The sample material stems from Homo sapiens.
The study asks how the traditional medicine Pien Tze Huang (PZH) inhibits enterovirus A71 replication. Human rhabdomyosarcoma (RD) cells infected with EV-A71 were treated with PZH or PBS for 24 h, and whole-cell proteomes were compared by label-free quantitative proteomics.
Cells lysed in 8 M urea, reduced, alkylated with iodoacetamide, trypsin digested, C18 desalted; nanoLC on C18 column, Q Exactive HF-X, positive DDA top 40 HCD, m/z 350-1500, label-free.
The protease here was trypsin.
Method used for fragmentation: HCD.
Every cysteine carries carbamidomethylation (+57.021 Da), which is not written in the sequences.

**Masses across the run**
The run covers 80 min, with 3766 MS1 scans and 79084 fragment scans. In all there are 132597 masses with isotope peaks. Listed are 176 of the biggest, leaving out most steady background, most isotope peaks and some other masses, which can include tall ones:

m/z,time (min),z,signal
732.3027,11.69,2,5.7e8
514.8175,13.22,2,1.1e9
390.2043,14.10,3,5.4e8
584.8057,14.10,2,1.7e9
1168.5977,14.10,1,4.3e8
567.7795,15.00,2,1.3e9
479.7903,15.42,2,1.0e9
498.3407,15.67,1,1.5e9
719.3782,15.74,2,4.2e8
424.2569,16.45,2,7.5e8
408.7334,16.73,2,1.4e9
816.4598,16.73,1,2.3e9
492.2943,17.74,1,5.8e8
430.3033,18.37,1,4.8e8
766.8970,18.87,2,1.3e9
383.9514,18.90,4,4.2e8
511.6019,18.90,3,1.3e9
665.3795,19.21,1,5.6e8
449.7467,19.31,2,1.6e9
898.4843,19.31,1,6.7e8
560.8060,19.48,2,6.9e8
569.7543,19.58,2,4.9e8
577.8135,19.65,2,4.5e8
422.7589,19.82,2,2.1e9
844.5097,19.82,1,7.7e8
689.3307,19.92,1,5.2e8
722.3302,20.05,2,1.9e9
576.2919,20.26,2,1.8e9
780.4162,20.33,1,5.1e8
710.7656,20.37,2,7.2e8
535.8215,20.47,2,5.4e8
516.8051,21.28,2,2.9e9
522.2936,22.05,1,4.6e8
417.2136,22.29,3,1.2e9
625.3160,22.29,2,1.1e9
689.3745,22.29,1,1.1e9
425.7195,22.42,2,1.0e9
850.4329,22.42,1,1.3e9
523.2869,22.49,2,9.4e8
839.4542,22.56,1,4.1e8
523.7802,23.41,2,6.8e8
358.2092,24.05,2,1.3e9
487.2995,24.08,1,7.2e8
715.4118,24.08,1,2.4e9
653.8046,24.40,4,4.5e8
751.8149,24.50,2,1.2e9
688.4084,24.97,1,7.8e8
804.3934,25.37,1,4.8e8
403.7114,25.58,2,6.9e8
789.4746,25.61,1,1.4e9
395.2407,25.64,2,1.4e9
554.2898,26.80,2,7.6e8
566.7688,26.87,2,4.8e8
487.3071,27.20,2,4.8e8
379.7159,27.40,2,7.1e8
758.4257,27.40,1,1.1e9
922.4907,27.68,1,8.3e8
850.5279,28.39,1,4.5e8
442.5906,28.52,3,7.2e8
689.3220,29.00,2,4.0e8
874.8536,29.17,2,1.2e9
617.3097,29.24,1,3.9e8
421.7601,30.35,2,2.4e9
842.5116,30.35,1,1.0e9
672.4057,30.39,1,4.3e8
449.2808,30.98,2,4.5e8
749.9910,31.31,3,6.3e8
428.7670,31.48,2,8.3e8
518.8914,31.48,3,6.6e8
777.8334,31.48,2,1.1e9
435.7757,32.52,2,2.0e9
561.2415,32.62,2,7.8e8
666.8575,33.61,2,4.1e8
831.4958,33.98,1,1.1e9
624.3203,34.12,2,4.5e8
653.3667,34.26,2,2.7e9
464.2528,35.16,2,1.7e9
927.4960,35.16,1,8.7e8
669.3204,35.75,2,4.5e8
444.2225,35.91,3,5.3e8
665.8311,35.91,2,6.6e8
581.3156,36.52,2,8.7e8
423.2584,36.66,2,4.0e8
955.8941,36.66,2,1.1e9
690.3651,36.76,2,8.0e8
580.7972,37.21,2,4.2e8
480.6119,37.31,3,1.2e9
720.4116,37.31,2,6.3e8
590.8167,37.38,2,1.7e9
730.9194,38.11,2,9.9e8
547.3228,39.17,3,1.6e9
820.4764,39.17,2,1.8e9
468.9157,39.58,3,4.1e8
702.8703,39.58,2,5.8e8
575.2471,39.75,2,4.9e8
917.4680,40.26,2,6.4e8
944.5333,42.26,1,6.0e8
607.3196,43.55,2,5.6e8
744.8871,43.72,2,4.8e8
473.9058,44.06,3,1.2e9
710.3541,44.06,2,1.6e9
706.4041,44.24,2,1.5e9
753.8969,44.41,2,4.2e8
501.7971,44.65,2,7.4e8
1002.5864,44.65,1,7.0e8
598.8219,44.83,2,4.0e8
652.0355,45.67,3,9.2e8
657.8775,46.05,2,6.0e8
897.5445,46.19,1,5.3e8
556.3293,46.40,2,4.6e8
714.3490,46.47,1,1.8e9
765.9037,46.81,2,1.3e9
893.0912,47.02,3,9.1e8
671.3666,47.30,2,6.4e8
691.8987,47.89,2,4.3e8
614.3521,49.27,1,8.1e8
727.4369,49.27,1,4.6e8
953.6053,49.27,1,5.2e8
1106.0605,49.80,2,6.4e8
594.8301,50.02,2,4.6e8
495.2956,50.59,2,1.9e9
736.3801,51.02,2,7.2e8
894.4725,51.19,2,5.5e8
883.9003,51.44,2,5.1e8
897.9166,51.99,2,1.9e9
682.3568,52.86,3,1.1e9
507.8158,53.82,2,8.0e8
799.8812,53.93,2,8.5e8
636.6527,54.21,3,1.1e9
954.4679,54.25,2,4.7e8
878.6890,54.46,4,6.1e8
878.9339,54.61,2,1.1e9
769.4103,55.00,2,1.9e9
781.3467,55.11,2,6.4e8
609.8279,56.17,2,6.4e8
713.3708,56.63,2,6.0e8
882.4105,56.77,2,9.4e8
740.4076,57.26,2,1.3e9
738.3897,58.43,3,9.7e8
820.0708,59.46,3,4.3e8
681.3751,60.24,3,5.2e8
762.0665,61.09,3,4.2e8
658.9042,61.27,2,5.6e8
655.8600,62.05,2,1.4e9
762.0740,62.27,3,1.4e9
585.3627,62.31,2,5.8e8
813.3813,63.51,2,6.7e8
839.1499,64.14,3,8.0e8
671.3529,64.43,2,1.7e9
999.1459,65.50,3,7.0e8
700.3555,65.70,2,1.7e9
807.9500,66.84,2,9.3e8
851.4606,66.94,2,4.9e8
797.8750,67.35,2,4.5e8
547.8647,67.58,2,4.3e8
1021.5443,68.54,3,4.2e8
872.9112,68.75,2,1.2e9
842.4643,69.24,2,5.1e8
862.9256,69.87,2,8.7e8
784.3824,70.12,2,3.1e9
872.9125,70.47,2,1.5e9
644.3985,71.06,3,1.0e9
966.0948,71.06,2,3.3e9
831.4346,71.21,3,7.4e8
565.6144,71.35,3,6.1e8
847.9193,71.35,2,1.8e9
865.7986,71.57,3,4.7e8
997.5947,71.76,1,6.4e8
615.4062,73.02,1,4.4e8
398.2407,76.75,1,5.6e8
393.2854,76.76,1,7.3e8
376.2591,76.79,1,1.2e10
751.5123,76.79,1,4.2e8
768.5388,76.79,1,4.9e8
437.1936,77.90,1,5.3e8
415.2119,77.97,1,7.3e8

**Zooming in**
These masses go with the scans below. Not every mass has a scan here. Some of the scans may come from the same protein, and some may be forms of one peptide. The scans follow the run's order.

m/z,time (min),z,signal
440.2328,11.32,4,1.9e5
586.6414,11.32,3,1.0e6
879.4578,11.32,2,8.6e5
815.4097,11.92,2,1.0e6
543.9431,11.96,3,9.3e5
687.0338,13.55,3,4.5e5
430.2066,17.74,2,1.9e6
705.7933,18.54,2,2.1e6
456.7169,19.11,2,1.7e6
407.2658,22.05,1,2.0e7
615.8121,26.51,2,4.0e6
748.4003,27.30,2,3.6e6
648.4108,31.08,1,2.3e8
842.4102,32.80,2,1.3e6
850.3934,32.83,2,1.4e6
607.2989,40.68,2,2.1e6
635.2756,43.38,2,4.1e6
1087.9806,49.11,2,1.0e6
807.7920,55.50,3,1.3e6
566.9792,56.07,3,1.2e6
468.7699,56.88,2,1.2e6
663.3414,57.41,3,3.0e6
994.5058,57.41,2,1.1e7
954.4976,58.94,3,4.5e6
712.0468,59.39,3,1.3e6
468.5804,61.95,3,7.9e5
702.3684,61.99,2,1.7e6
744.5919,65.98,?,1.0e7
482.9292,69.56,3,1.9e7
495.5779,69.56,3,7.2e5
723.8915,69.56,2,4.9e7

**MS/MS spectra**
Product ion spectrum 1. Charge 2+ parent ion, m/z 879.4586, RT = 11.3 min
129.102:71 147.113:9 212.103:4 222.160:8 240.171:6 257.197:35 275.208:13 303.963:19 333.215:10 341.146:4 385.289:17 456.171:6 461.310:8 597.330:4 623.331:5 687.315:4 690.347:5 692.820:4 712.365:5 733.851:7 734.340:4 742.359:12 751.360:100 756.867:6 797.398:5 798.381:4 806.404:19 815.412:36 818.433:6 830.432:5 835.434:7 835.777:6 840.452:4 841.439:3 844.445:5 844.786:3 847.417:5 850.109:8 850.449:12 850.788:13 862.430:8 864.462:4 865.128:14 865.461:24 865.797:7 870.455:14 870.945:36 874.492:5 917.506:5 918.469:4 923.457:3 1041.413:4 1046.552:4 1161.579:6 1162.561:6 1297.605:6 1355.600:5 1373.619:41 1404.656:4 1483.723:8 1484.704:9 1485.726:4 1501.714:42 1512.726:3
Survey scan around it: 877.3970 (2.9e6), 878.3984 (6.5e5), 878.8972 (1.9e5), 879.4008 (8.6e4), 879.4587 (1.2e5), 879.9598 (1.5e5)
Best hit: KKPNEDEVNQDSVKK (99%)
From: Uncharacterized protein KIAA1143 (KIAA1143, Q96AT1)
Fragment assignments:
y_1-H2O	129.102
y_1	147.113
int(PN)	212.103
b_2-NH3	240.171
b_2	257.197
y_2	275.208
int(PNE)	341.146
int(PNED)	456.171
y_4	461.310
b_5	597.330
b_12(2+)	692.820
b_6	712.365
b_13-NH3(2+)	733.851
b_13(2+)	742.359
y_13(2+)	751.360
b_14-H2O(2+)	797.398
b_14(2+)	806.404
y_14(2+)	815.412
y_7	818.433
precursor-H2O(2+)	870.455
precursor-NH3(2+)	870.945
y_8	917.506
b_8-NH3	923.457
y_9	1046.552
y_10	1161.579
b_11	1297.605
y_12	1404.656
b_13	1483.723
y_13-NH3	1484.704
y_13	1501.714

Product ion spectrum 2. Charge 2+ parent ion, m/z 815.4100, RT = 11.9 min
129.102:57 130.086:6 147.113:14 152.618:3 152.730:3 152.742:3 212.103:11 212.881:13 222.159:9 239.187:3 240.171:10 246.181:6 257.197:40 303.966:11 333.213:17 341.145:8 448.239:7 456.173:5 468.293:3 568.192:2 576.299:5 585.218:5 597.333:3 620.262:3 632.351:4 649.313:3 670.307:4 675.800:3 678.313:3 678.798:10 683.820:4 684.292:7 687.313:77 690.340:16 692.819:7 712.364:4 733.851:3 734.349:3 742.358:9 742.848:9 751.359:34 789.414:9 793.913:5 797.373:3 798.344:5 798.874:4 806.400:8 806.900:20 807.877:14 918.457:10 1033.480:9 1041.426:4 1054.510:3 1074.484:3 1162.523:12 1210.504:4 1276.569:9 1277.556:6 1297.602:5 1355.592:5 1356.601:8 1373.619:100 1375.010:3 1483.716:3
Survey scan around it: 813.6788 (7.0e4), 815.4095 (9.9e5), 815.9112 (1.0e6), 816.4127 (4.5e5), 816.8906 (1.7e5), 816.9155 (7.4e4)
Relative to scan 1, the neutral mass is about 128.10 Da lighter. Recurring here: scan 1's b_2, b_5, b_6, b_11, b_12(2+), b_13, b_13(2+) and y_1. Moved by the same mass: that scan's y_4 to 333.213 (y_3 here), y_7 to 690.340 (y_6 here), y_8 to 789.414 (y_7 here), y_9 to 918.457 (y_8 here), y_10 to 1033.480 (y_9 here).
Best hit: KKPNEDEVNQDSVK (99%)
From: Uncharacterized protein KIAA1143 (KIAA1143, Q96AT1)
Fragment assignments:
y_1-H2O	129.102
y_1-NH3	130.086
y_1	147.113
int(PN)	212.103
b_2-H2O	239.187
b_2-NH3	240.171
y_2	246.181
b_2	257.197
y_3	333.213
int(PNE)	341.145
y_4	448.239
int(PNED)	456.173
b_4	468.293
y_5	576.299
int(PNEDE)	585.218
b_5	597.333
b_11(2+)	649.313
y_12-H2O(2+)	678.313
y_12-NH3(2+)	678.798
b_12-H2O(2+)	683.820
y_12(2+)	687.313
y_6	690.340
b_12(2+)	692.819
b_6	712.364
b_13-NH3(2+)	733.851
b_13-NH3(2+) iso1	734.349
b_13(2+)	742.358
y_13-NH3(2+)	742.848
y_13(2+)	751.359
y_7	789.414
precursor-H2O(2+)	806.400
precursor-NH3(2+)	806.900
y_8	918.457
y_9	1033.480
b_9	1054.510
y_10	1162.523
y_11	1276.569
b_11	1297.602
y_12-H2O	1355.592
y_12-NH3	1356.601
y_12	1373.619
b_13	1483.716

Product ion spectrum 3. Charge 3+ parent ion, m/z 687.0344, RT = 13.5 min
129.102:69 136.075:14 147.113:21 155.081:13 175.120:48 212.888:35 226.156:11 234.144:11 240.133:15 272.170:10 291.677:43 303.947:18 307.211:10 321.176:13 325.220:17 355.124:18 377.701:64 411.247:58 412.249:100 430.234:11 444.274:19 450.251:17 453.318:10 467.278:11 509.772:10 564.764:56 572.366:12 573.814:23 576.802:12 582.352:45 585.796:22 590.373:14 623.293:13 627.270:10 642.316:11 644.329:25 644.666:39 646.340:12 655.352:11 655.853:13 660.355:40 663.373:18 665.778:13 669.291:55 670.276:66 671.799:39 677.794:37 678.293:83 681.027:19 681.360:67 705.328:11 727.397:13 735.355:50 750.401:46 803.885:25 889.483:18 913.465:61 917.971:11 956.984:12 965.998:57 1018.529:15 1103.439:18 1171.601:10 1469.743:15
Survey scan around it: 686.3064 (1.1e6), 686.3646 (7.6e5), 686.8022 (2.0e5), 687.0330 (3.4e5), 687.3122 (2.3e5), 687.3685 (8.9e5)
Best hit: KPVKHPSDEKYSGLTASSK (99%)
From: Uncharacterized protein KIAA1143 (KIAA1143, Q96AT1)
Fragment assignments:
y_1-H2O	129.102
imm Y	136.075
y_1	147.113
b_2	226.156
y_2	234.144
b_3-H2O	307.211
y_3	321.176
b_3	325.220
b_4	453.318
b_9(2+)	509.772
b_5-H2O	572.366
b_10(2+)	573.814
y_11-H2O(2+)	576.802
y_11(2+)	585.796
b_5	590.373
y_18(3+)	644.329
y_18(3+) iso1	644.666
y_7-NH3	646.340
b_11(2+)	655.352
b_11(2+) iso1	655.853
y_7	663.373
precursor-H2O(3+)	681.027
precursor-NH3(3+)	681.360
y_14(2+)	735.355
y_8	750.401
y_15(2+)	803.885
b_8	889.483
y_9	913.465
b_18(2+)	956.984
y_18(2+)	965.998
b_9	1018.529

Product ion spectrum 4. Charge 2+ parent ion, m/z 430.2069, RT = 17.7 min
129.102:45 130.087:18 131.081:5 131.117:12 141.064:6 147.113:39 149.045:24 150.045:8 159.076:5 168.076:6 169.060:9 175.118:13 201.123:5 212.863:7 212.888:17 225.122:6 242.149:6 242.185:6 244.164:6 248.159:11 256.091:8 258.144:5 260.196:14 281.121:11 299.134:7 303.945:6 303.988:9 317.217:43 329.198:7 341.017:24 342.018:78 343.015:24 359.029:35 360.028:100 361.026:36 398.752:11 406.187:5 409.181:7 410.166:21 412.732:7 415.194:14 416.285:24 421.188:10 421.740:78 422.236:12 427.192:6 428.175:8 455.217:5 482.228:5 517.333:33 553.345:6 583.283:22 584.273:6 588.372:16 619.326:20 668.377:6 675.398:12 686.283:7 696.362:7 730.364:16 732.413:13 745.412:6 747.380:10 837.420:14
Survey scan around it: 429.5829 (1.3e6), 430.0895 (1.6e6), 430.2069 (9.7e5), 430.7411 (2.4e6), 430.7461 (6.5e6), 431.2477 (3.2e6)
Best hit: (pyro)-QEEELTK (90%)
From: UBX domain-containing protein 4 (UBXN4, Q92575)
Fragment assignments:
y_1-H2O	129.102
y_1-NH3	130.087
y_1	147.113
y_2	248.159
y_5	619.326
y_6-H2O	730.364

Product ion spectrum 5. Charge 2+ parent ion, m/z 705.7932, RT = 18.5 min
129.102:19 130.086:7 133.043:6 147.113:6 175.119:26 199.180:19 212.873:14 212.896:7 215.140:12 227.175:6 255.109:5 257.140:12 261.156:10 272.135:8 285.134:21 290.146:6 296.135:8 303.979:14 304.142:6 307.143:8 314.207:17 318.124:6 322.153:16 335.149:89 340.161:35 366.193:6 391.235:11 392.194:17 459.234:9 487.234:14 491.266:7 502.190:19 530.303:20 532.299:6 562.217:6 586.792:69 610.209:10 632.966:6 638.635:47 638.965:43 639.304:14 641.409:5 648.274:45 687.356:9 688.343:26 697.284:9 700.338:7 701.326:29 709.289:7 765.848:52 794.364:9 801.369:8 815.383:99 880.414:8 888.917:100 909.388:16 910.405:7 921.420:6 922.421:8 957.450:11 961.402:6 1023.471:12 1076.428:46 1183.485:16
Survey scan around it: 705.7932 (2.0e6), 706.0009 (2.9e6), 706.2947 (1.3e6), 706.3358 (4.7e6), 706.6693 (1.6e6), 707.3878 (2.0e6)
Best hit: DRDDSLVCDCR (99%)
From: Netrin-1 (NTN1, O95631)
Fragment assignments:
imm C(cam)	133.043
y_1	175.119
b_2-NH3	255.109
b_2	272.135
y_2-NH3	318.124
y_2	335.149
b_4	502.190
y_4	610.209
y_10(2+)	648.274
b_7	801.369
y_7	909.388
b_8	961.402
b_9	1076.428

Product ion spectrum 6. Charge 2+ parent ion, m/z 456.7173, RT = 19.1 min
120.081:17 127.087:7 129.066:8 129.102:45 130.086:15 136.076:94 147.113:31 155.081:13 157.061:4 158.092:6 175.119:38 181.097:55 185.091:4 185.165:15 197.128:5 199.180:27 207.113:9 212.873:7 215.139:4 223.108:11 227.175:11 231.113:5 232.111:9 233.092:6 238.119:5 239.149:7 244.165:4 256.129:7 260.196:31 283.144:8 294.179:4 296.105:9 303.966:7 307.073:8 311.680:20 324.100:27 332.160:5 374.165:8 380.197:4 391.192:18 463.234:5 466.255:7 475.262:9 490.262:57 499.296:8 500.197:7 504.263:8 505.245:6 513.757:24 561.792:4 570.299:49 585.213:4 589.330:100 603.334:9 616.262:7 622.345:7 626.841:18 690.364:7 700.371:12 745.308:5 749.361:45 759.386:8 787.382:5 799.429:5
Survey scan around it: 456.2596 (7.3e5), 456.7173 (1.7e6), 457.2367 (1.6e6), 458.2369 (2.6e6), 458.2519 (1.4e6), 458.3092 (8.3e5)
Best hit: YCVVSER (99%)
From: Netrin-1 (NTN1, O95631)
Fragment assignments:
imm Y	136.076
y_1-NH3	158.092
y_1	175.119
a_2	296.105
b_2	324.100
y_3-NH3	374.165
y_3	391.192
y_4	490.262
y_5	589.330
y_6	749.361

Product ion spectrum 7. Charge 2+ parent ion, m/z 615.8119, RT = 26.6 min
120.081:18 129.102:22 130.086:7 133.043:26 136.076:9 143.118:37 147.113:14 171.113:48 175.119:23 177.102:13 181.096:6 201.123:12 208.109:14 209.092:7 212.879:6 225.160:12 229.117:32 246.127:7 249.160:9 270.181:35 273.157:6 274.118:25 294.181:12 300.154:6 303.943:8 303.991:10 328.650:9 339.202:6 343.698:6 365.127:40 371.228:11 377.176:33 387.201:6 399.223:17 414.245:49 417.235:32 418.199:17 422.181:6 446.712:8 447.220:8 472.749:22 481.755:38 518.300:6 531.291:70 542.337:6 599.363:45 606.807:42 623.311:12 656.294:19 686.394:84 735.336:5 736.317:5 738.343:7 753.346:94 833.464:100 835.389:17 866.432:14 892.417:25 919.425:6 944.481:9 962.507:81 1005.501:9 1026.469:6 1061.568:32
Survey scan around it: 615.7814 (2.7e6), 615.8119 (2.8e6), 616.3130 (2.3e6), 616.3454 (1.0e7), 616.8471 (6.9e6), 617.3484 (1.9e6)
Best hit: QPLGPDGSQGFK (99%)
From: SUZ RNA-binding domain-containing (SZRD1, Q7Z422)
Fragment assignments:
imm F	120.081
y_1-H2O	129.102
y_1-NH3	130.086
y_1	147.113
b_2-H2O	208.109
b_2-NH3	209.092
y_2	294.181
b_3	339.202
y_8(2+)	418.199
y_9(2+)	446.712
precursor-H2O(2+)	606.807
y_6	623.311
b_8-NH3	735.336
y_7	738.343
y_8	835.389
y_9	892.417
b_10-H2O	919.425
y_10	1005.501
Probably co-isolated: GFCLPPHCSR, charge 2, m/z 615.78; its peaks: y_1 175.119, b_3 365.127, y_3 422.181, y_5 656.294, y_6 753.346, y_7 866.432

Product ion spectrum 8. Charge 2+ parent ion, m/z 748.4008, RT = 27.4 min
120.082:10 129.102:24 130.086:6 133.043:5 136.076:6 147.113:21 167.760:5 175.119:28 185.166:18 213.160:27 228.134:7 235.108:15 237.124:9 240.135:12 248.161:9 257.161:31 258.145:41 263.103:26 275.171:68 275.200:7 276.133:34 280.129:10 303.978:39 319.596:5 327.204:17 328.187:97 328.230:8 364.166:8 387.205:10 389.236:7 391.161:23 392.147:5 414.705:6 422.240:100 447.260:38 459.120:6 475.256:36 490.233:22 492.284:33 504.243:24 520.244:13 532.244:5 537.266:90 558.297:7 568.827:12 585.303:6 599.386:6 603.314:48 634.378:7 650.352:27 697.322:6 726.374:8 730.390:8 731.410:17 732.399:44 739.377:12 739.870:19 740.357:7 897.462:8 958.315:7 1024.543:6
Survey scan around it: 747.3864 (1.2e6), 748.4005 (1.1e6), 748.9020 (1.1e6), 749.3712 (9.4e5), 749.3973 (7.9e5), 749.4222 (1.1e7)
Best hit: no reliable match

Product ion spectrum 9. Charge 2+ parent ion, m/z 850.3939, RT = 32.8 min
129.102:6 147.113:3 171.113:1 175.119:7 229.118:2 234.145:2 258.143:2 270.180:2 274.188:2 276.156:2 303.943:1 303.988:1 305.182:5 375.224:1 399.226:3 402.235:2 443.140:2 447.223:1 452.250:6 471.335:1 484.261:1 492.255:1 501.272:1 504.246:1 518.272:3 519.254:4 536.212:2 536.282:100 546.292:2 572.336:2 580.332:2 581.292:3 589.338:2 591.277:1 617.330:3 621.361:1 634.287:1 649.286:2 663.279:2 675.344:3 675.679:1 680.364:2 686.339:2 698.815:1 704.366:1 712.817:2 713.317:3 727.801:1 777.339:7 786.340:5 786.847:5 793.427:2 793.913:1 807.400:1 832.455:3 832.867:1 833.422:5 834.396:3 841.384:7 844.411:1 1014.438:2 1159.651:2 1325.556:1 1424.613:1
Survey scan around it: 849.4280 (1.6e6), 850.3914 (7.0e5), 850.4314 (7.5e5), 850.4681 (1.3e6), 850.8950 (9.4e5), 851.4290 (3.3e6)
Best hit: KVEEAEPEEFVVEK, carrying a calcium ion in place of two protons (+37.947 Da) at an undetermined site (40%) or another sequence or form (60%)
From: Chromobox protein homolog 3 (CBX3, Q13185), if the peptide is right
Fragment assignments:
y_1-H2O	129.102
y_1	147.113
y_2-H2O	258.143
y_2	276.156
y_3	375.224
y_5	621.361
b_11(2+)	663.279
b_6	686.339
b_12(2+)	712.817
b_12(2+) iso1	713.317
y_12-H2O(2+)	727.801
b_13(2+)	777.339
y_13(2+)	786.340
y_13(2+) iso1	786.847
precursor-H2O(2+)	841.384
y_8	1014.438
b_11	1325.556
b_12	1424.613

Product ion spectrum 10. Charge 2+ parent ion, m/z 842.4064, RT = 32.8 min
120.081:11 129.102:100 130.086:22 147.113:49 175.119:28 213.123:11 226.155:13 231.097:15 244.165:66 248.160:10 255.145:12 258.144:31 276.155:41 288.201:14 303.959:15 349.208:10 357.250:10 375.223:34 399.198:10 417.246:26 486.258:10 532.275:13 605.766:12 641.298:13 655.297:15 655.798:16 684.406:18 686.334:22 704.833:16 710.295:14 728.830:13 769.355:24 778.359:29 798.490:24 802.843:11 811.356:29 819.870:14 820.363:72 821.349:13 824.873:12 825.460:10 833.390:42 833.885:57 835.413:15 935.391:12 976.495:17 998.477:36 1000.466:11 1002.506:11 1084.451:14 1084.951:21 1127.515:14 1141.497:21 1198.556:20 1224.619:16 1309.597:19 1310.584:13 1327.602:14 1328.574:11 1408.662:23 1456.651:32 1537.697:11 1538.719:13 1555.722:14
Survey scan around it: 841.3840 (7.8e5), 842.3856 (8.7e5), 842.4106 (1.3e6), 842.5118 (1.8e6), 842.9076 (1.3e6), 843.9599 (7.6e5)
Best hit: KVEEAEPEEFVVEK with a sodium ion in place of a proton (+21.982 Da); the site is not settled (90%)
From: Chromobox protein homolog 3 (CBX3, Q13185)
Fragment assignments:
imm F	120.081
y_1-H2O	129.102
y_1-NH3	130.086
y_1	147.113
y_2-H2O	258.144
y_2	276.155
y_3	375.223
b_4	486.258
b_10(2+)	605.766
b_11(2+)	655.297
y_11-NH3(2+)	655.798
b_6	686.334
b_12(2+)	704.833
y_12(2+)	728.830
b_13(2+)	769.355
y_13(2+)	778.359
precursor-H2O(2+)	833.390
precursor-NH3(2+)	833.885
y_8	998.477
y_9	1127.515
y_10	1198.556
b_11	1309.597
y_11-NH3	1310.584
y_11	1327.602
b_12	1408.662
y_12	1456.651
b_13	1537.697
y_13	1555.722

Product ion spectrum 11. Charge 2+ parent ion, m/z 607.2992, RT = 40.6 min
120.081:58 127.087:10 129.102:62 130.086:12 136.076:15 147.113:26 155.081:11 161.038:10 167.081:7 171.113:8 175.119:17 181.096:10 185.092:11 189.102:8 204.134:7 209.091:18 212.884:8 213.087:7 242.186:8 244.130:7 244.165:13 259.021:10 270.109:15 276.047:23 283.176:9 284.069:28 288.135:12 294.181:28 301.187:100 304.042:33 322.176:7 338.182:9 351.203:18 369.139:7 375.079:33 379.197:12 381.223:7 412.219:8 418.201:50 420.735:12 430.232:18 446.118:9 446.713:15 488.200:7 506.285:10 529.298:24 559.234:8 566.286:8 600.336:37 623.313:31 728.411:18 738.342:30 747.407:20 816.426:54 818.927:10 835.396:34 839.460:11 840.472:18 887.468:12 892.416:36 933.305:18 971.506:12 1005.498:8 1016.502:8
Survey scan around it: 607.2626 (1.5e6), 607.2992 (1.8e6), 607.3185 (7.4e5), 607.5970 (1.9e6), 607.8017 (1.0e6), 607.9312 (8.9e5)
Against scan 7, the neutral mass is about 17.03 Da lighter. Shared peaks include that scan's y_2, y_6, y_7, y_8, y_8(2+), y_9, y_9(2+) and y_10. Moved by the same mass: that scan's b_3 to 322.176.
Best hit: (pyro)-QPLGPDGSQGFK (99%)
From: SUZ RNA-binding domain-containing (SZRD1, Q7Z422)
Fragment assignments:
imm F	120.081
y_1-H2O	129.102
y_1-NH3	130.086
y_1	147.113
a_2	181.096
b_2	209.091
int(GPD)	270.109
y_2	294.181
b_3	322.176
y_3	351.203
b_4	379.197
y_8(2+)	418.201
y_9(2+)	446.713
y_5	566.286
y_6	623.313
y_7	738.342
y_8	835.396
y_9	892.416
y_10	1005.498

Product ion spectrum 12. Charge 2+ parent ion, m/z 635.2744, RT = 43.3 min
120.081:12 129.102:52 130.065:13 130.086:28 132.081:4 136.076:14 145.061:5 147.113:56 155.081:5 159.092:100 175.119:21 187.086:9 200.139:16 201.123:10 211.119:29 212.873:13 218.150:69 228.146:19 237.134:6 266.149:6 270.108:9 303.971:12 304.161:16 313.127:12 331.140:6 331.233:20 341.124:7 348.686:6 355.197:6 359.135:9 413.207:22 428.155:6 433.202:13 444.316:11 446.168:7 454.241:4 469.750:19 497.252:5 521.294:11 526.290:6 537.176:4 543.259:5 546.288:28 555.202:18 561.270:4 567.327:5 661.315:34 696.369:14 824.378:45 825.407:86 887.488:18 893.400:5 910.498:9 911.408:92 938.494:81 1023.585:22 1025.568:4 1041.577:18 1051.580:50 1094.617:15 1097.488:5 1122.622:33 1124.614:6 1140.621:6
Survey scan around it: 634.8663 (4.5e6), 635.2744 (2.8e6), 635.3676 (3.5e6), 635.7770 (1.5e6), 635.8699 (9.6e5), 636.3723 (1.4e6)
Best hit: N(deam)GWSYDIEER (98%)
From: NADH dehydrogenase [ubiquinone] iron-sulfur protein 4, mitochondrial (NDUFS4, O43181)
Fragment assignments:
imm Y	136.076
a_2	145.061
imm W	159.092
y_1	175.119
y_2	304.161
a_3	331.140
b_3-H2O	341.124
b_3	359.135
b_4-H2O	428.155
y_3	433.202
b_4	446.168
y_4	546.288
y_5	661.315
y_6	824.378
y_7-H2O	893.400
y_7	911.408
y_8	1097.488

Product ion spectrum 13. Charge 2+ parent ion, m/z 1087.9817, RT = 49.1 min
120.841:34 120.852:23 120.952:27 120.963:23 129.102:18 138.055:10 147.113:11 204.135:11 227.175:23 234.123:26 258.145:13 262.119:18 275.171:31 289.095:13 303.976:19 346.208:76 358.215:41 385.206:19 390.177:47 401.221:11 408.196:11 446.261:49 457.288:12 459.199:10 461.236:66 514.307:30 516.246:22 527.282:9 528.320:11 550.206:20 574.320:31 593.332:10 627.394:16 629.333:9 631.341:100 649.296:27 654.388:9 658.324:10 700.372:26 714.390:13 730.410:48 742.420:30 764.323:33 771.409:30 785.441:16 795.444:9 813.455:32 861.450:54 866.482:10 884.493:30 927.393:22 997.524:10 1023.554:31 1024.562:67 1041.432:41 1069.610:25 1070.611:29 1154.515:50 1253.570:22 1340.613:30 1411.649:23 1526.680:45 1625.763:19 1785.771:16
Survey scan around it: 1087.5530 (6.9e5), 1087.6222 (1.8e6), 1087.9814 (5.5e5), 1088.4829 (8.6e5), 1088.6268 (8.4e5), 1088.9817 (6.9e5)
Best hit: NFQCVDASVLNYDCDVQK (99%)
From: Disintegrin and metalloproteinase domain-containing protein 9 (ADAM9, Q13443)
Fragment assignments:
y_1-H2O	129.102
y_1	147.113
a_2	234.123
y_2-NH3	258.145
b_2	262.119
y_2	275.171
b_3	390.177
b_4	550.206
y_5	649.296
y_6	764.323
y_7	927.393
y_8	1041.432
y_9	1154.515
y_10	1253.570
y_11	1340.613
y_14	1625.763
y_15	1785.771

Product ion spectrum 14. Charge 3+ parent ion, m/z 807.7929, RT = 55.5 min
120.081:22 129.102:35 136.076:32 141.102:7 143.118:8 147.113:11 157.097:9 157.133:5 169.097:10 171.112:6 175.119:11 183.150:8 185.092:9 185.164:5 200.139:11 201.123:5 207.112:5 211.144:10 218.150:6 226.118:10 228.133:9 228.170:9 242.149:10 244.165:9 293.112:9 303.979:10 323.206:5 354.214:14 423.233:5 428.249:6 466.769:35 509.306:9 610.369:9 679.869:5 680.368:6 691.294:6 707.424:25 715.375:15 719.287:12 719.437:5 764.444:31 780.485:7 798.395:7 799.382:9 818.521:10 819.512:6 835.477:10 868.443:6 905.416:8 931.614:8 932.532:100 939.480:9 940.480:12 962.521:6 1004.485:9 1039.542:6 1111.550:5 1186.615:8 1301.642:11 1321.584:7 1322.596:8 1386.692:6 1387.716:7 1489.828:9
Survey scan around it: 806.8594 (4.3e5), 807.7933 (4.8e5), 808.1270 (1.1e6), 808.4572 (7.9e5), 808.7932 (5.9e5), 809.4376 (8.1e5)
Best hit: SPPKVPIVIQDDSLPAGPPPQIR (99%)
From: SUZ RNA-binding domain-containing (SZRD1, Q7Z422)
Fragment assignments:
int(PA-CO)	141.102
a_2	157.097
int(PA)	169.097
y_1	175.119
int(PI-CO)	183.150
b_2	185.092
int(SL)	201.123
int(PI)	211.144
int(PQ)	226.118
int(KV)	228.170
int(IQ)	242.149
int(PPK)	323.206
y_6(2+)	354.214
y_9(2+)	466.769
b_5	509.306
y_5	610.369
b_13-H2O(2+)	679.869
b_13-NH3(2+)	680.368
y_6	707.424
b_7	719.437
y_7	764.444
b_8	818.521
y_8	835.477
y_9	932.532
b_14	1489.828

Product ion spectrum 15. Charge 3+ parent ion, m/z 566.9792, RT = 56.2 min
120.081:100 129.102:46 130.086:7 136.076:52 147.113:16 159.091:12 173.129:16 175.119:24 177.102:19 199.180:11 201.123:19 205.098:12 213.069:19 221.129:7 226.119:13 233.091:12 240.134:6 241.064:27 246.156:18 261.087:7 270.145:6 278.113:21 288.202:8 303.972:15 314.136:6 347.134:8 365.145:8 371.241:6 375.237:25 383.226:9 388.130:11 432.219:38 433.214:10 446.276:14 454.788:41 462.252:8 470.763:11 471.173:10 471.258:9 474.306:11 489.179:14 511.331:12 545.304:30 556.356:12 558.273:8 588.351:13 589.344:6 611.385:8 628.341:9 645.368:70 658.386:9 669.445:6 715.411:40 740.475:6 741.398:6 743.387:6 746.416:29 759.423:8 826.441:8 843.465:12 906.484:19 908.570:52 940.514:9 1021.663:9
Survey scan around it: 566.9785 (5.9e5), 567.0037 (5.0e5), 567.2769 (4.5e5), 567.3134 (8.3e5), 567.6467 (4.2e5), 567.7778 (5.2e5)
Best hit: GFKLPDTPQGLLGEAR (99%)
From: Endoglin (ENG, P17813)
Fragment assignments:
imm F	120.081
y_1	175.119
a_2	177.102
b_2	205.098
y_2	246.156
int(PDT)	314.136
y_4	432.219
b_4	446.276
y_9-NH3(2+)	462.252
y_9(2+)	470.763
y_5	545.304
y_6	658.386
y_7	715.411
b_7-H2O	741.398
y_8-NH3	826.441
y_8	843.465
y_9	940.514

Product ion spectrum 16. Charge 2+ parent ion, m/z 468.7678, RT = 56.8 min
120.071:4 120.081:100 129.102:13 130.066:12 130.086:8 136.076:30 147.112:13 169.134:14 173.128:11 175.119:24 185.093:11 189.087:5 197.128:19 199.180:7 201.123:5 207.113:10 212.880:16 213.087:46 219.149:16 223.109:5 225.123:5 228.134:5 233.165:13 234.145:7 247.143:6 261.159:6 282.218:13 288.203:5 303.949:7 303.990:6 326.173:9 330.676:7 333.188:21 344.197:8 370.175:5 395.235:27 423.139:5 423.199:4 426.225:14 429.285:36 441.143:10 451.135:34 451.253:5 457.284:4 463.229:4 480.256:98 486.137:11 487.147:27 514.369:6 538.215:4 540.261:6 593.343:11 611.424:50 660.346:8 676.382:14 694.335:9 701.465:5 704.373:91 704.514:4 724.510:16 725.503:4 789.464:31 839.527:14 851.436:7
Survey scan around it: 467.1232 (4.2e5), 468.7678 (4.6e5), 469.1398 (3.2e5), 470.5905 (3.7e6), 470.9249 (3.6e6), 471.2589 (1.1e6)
Best hit: FIT(-h2o)IFGTR (90%)
From: Annexin A5 (ANXA5, P08758)
Fragment assignments:
imm F	120.081
y_1	175.119
a_2	233.165
b_2	261.159
y_3	333.188
b_3	344.197
y_7(2+)	395.235
a_4	429.285
b_4	457.284
y_4-NH3	463.229
y_4	480.256
y_5	593.343
y_6	676.382
y_7	789.464

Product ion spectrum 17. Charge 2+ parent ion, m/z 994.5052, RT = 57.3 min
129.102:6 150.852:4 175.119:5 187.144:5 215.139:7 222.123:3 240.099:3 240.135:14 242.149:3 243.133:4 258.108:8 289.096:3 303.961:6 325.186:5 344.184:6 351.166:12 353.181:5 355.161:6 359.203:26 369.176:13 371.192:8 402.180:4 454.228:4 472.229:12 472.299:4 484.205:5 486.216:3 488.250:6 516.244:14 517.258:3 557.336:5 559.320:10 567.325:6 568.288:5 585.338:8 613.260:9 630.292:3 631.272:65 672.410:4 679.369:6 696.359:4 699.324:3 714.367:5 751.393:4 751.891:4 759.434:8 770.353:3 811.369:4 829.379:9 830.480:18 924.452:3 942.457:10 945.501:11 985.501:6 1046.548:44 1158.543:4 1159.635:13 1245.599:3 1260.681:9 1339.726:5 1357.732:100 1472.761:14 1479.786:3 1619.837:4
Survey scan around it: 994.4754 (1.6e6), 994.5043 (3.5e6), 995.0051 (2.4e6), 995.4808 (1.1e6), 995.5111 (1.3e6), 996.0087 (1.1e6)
Best hit: (pyro)-QKEFDPTITDASLSLPSR (99%)
From: Caldesmon (CALD1, Q05682)
Fragment assignments:
y_1	175.119
int(TI-CO)	187.144
int(TI)	215.139
b_2-H2O	222.123
b_2	240.135
b_3-H2O	351.166
y_3	359.203
b_3	369.176
a_4	488.250
b_4	516.244
y_5	559.320
b_5-H2O	613.260
b_5	631.272
y_6	672.410
y_13(2+)	679.369
y_7	759.434
b_7-H2O	811.369
b_7	829.379
y_8	830.480
b_8-H2O	924.452
b_8	942.457
y_9	945.501
precursor-H2O(2+)	985.501
y_10	1046.548
b_10	1158.543
y_11	1159.635
y_12	1260.681
y_13-H2O	1339.726
y_13	1357.732
y_14	1472.761
y_15	1619.837

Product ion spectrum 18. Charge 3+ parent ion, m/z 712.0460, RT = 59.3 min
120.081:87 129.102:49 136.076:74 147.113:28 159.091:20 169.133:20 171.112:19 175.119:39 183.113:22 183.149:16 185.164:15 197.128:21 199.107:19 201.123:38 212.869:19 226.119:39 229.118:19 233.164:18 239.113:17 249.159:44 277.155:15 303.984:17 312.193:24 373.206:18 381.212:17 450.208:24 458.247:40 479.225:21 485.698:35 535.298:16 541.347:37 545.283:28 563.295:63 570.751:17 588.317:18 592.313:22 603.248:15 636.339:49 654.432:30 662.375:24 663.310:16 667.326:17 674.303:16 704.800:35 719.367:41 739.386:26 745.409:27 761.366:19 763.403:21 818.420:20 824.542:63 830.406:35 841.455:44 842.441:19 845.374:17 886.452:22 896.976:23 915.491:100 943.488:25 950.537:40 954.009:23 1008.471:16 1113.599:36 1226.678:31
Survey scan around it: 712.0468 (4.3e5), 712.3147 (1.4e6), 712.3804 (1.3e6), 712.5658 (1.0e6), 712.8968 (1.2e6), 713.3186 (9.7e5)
Best hit: LYPFKNDEVLPVMYIHR (90%)
From: Smad nuclear-interacting protein 1 (SNIP1, Q8TAD8)
Fragment assignments:
imm F	120.081
imm Y	136.076
y_1	175.119
a_2	249.159
b_2	277.155
b_6-H2O(2+)	373.206
y_7(2+)	458.247
y_4	588.317
y_5	719.367
b_6-H2O	745.409
b_6	763.403
y_6	818.420
y_7	915.491
Probably co-isolated: TPLYSQLLQAYK, charge 2, m/z 712.90; its peaks: y_1 147.113, b_2 199.107, b_3 312.193, y_3 381.212, y_8 950.537, y_9 1113.599, y_10 1226.678

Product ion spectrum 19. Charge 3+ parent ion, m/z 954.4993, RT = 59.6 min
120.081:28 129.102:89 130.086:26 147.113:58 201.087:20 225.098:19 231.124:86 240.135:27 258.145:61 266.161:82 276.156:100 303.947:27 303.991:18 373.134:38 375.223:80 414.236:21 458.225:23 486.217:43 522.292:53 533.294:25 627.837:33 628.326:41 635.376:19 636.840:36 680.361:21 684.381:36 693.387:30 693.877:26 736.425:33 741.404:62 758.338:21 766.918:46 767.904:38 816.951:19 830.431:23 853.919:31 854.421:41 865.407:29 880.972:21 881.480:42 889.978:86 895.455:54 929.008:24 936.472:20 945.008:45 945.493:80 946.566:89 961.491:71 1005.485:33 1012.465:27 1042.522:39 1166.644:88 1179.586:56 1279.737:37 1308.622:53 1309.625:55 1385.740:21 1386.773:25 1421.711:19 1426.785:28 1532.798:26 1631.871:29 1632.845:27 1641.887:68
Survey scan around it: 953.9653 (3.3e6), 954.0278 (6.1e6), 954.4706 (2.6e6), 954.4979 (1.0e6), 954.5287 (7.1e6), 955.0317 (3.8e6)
Best hit: no confident match

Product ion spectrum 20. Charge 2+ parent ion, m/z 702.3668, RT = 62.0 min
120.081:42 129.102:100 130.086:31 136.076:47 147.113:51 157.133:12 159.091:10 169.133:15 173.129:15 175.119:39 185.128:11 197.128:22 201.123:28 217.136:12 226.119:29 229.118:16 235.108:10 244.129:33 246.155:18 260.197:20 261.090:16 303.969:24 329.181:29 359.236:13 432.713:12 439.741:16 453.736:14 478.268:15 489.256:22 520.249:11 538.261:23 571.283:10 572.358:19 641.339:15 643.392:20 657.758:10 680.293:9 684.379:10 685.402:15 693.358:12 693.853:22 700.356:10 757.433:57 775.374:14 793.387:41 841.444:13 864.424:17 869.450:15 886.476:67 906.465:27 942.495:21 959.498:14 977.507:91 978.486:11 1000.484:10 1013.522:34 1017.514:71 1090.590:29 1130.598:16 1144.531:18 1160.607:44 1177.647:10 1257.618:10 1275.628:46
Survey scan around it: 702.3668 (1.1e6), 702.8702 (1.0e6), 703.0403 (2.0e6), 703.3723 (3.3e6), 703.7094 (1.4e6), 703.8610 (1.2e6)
Best hit: KN(deam)FATSLYSMIK (99%)
From: Annexin A5 (ANXA5, P08758)
Fragment assignments:
imm F	120.081
y_1-H2O	129.102
y_1-NH3	130.086
imm Y	136.076
y_1	147.113
b_2-H2O	226.119
b_2	244.129
y_2	260.197
y_4	478.268
y_5	641.339
precursor-H2O(2+)	693.358
precursor-NH3(2+)	693.853
y_7	841.444
y_8	942.495
y_9	1013.522
b_10	1144.531
y_10	1160.607
b_11	1257.618
y_11	1275.628

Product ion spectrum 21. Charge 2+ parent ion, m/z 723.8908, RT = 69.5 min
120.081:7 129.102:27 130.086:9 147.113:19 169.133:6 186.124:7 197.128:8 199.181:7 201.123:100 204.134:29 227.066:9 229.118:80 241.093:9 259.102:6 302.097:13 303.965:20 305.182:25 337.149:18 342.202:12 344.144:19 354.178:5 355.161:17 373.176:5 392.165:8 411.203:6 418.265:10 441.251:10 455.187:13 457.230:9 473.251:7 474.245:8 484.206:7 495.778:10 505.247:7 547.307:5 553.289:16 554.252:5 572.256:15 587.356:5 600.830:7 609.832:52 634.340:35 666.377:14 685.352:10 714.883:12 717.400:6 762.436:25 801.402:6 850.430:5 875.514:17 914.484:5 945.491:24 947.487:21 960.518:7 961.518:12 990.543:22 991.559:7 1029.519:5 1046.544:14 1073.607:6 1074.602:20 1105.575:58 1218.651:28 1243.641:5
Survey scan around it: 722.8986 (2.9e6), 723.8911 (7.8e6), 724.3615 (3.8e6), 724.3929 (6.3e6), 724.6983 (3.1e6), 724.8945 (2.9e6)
Best hit: DLLDDLKSELTGK (99%)
From: Annexin A5 (ANXA5, P08758)
Fragment assignments:
y_1-H2O	129.102
y_1-NH3	130.086
y_1	147.113
y_2-H2O	186.124
a_2	201.123
y_2	204.134
b_2	229.118
y_3	305.182
b_3	342.202
int(LDD)	344.144
y_4	418.265
b_4	457.230
y_9(2+)	495.778
y_5	547.307
y_10(2+)	553.289
b_5-H2O	554.252
b_5	572.256
y_11-H2O(2+)	600.830
y_11(2+)	609.832
y_6	634.340
y_12(2+)	666.377
precursor-H2O(2+)	714.883
y_7	762.436
y_8	875.514
y_9	990.543
b_9	1029.519
y_10	1105.575
y_11	1218.651
b_11	1243.641
Probably co-isolated: EDGVTPYMIFFK, charge 2, m/z 723.86; its peaks: b_3 302.097, y_3 441.251, y_7 945.491, y_8 1046.544

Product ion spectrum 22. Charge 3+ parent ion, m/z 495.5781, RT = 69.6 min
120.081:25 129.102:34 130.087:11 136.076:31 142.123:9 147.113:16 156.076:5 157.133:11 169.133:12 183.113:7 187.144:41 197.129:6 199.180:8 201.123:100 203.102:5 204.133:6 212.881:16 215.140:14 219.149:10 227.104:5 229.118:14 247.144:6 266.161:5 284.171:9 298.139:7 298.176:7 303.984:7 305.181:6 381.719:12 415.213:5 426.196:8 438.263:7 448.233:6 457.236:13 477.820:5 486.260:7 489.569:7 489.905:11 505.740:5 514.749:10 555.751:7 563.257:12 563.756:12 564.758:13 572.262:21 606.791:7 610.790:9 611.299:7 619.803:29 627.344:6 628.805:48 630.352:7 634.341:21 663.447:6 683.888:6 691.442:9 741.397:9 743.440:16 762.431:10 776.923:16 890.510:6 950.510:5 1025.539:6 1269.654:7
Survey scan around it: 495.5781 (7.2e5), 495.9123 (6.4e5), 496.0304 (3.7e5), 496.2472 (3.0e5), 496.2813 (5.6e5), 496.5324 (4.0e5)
Compared with scan 21, this peptide measures about 37.95 Da heavier. The peaks in common include that scan's b_2, y_1, y_2, y_3, y_6 and y_7. Moved by the same mass, divided by the ion's charge: that scan's y_9(2+) to 514.749, y_10(2+) to 572.262, y_11(2+) to 628.805.
Best hit: DLLDDLKSELTGK and a calcium ion in place of two protons (+37.947 Da), position not fixed by the fragments (90%)
From: Annexin A5 (ANXA5, P08758)
Fragment assignments:
y_1-H2O	129.102
y_1-NH3	130.087
y_1	147.113
int(LT-CO)	187.144
int(LT-H2O)	197.129
a_2	201.123
y_2	204.133
int(LT)	215.140
b_2	229.118
y_3	305.181
y_7(2+)	381.719
b_7(2+)	426.196
y_8(2+)	438.263
y_12(3+)	457.236
precursor-H2O(3+)	489.569
precursor-NH3(3+)	489.905
y_9-H2O(2+)	505.740
y_9(2+)	514.749
y_10-H2O(2+)	563.257
y_10-NH3(2+)	563.756
y_10(2+)	572.262
y_11-H2O(2+)	619.803
y_11(2+)	628.805
y_6	634.341
y_7	762.431

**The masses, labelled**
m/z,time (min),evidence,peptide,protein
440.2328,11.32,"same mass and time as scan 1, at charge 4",KKPNEDEVNQDSVKK,KIAA1143
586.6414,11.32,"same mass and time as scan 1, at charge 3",KKPNEDEVNQDSVKK,KIAA1143
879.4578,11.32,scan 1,KKPNEDEVNQDSVKK,KIAA1143
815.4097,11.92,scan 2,KKPNEDEVNQDSVK,KIAA1143
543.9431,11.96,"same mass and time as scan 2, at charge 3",KKPNEDEVNQDSVK,KIAA1143
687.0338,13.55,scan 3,KPVKHPSDEKYSGLTASSK,KIAA1143
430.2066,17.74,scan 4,(pyro)-QEEELTK,UBXN4
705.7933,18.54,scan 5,DRDDSLVCDCR,NTN1
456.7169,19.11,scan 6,YCVVSER,NTN1
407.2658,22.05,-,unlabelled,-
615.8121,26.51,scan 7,QPLGPDGSQGFK,SZRD1
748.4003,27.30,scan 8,unlabelled,-
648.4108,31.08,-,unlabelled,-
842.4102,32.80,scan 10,"KVEEAEPEEFVVEK plus a sodium ion in place of a proton (+21.982 Da), site not determined",CBX3
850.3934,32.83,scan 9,"KVEEAEPEEFVVEK plus a calcium ion in place of two protons (+37.947 Da), site not determined (only a guess)","CBX3, if the peptide is right"
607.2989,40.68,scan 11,(pyro)-QPLGPDGSQGFK,SZRD1
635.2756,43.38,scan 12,N(deam)GWSYDIEER,NDUFS4
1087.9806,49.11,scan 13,NFQCVDASVLNYDCDVQK,ADAM9
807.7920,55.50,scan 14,SPPKVPIVIQDDSLPAGPPPQIR,SZRD1
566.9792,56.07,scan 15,GFKLPDTPQGLLGEAR,ENG
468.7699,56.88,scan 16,FIT(-h2o)IFGTR,ANXA5
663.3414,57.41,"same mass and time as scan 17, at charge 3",(pyro)-QKEFDPTITDASLSLPSR,CALD1
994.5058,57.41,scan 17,(pyro)-QKEFDPTITDASLSLPSR,CALD1
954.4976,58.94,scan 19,unlabelled,-
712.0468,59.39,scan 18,LYPFKNDEVLPVMYIHR,SNIP1
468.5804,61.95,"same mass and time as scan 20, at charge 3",KN(deam)FATSLYSMIK,ANXA5
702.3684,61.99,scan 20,KN(deam)FATSLYSMIK,ANXA5
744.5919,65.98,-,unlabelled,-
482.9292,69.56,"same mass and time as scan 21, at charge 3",DLLDDLKSELTGK,ANXA5
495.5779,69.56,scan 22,"DLLDDLKSELTGK, carrying a calcium ion in place of two protons (+37.947 Da) at an undetermined site",ANXA5
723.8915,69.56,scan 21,DLLDDLKSELTGK,ANXA5

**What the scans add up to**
- Scans 1, 2 and 3: 3 peptides of Uncharacterized protein KIAA1143 (KIAA1143, Q96AT1). These scans cover residues 99-117 and 119-133 of its 154 residues.
- Scans 5 and 6: 2 peptides of Netrin-1 (NTN1, O95631). These scans cover residues 77-83 and 297-307 of its 604 residues.
- Scans 7, 11 and 14: 2 peptides of SUZ RNA-binding domain-containing (SZRD1, Q7Z422). These scans cover residues 39-61 and 138-149 of its 152 residues.
- Scans 16, 20, 21 and 22: 3 peptides of Annexin A5 (ANXA5, P08758). These scans cover residues 64-76, 194-201 and 290-301 of its 320 residues.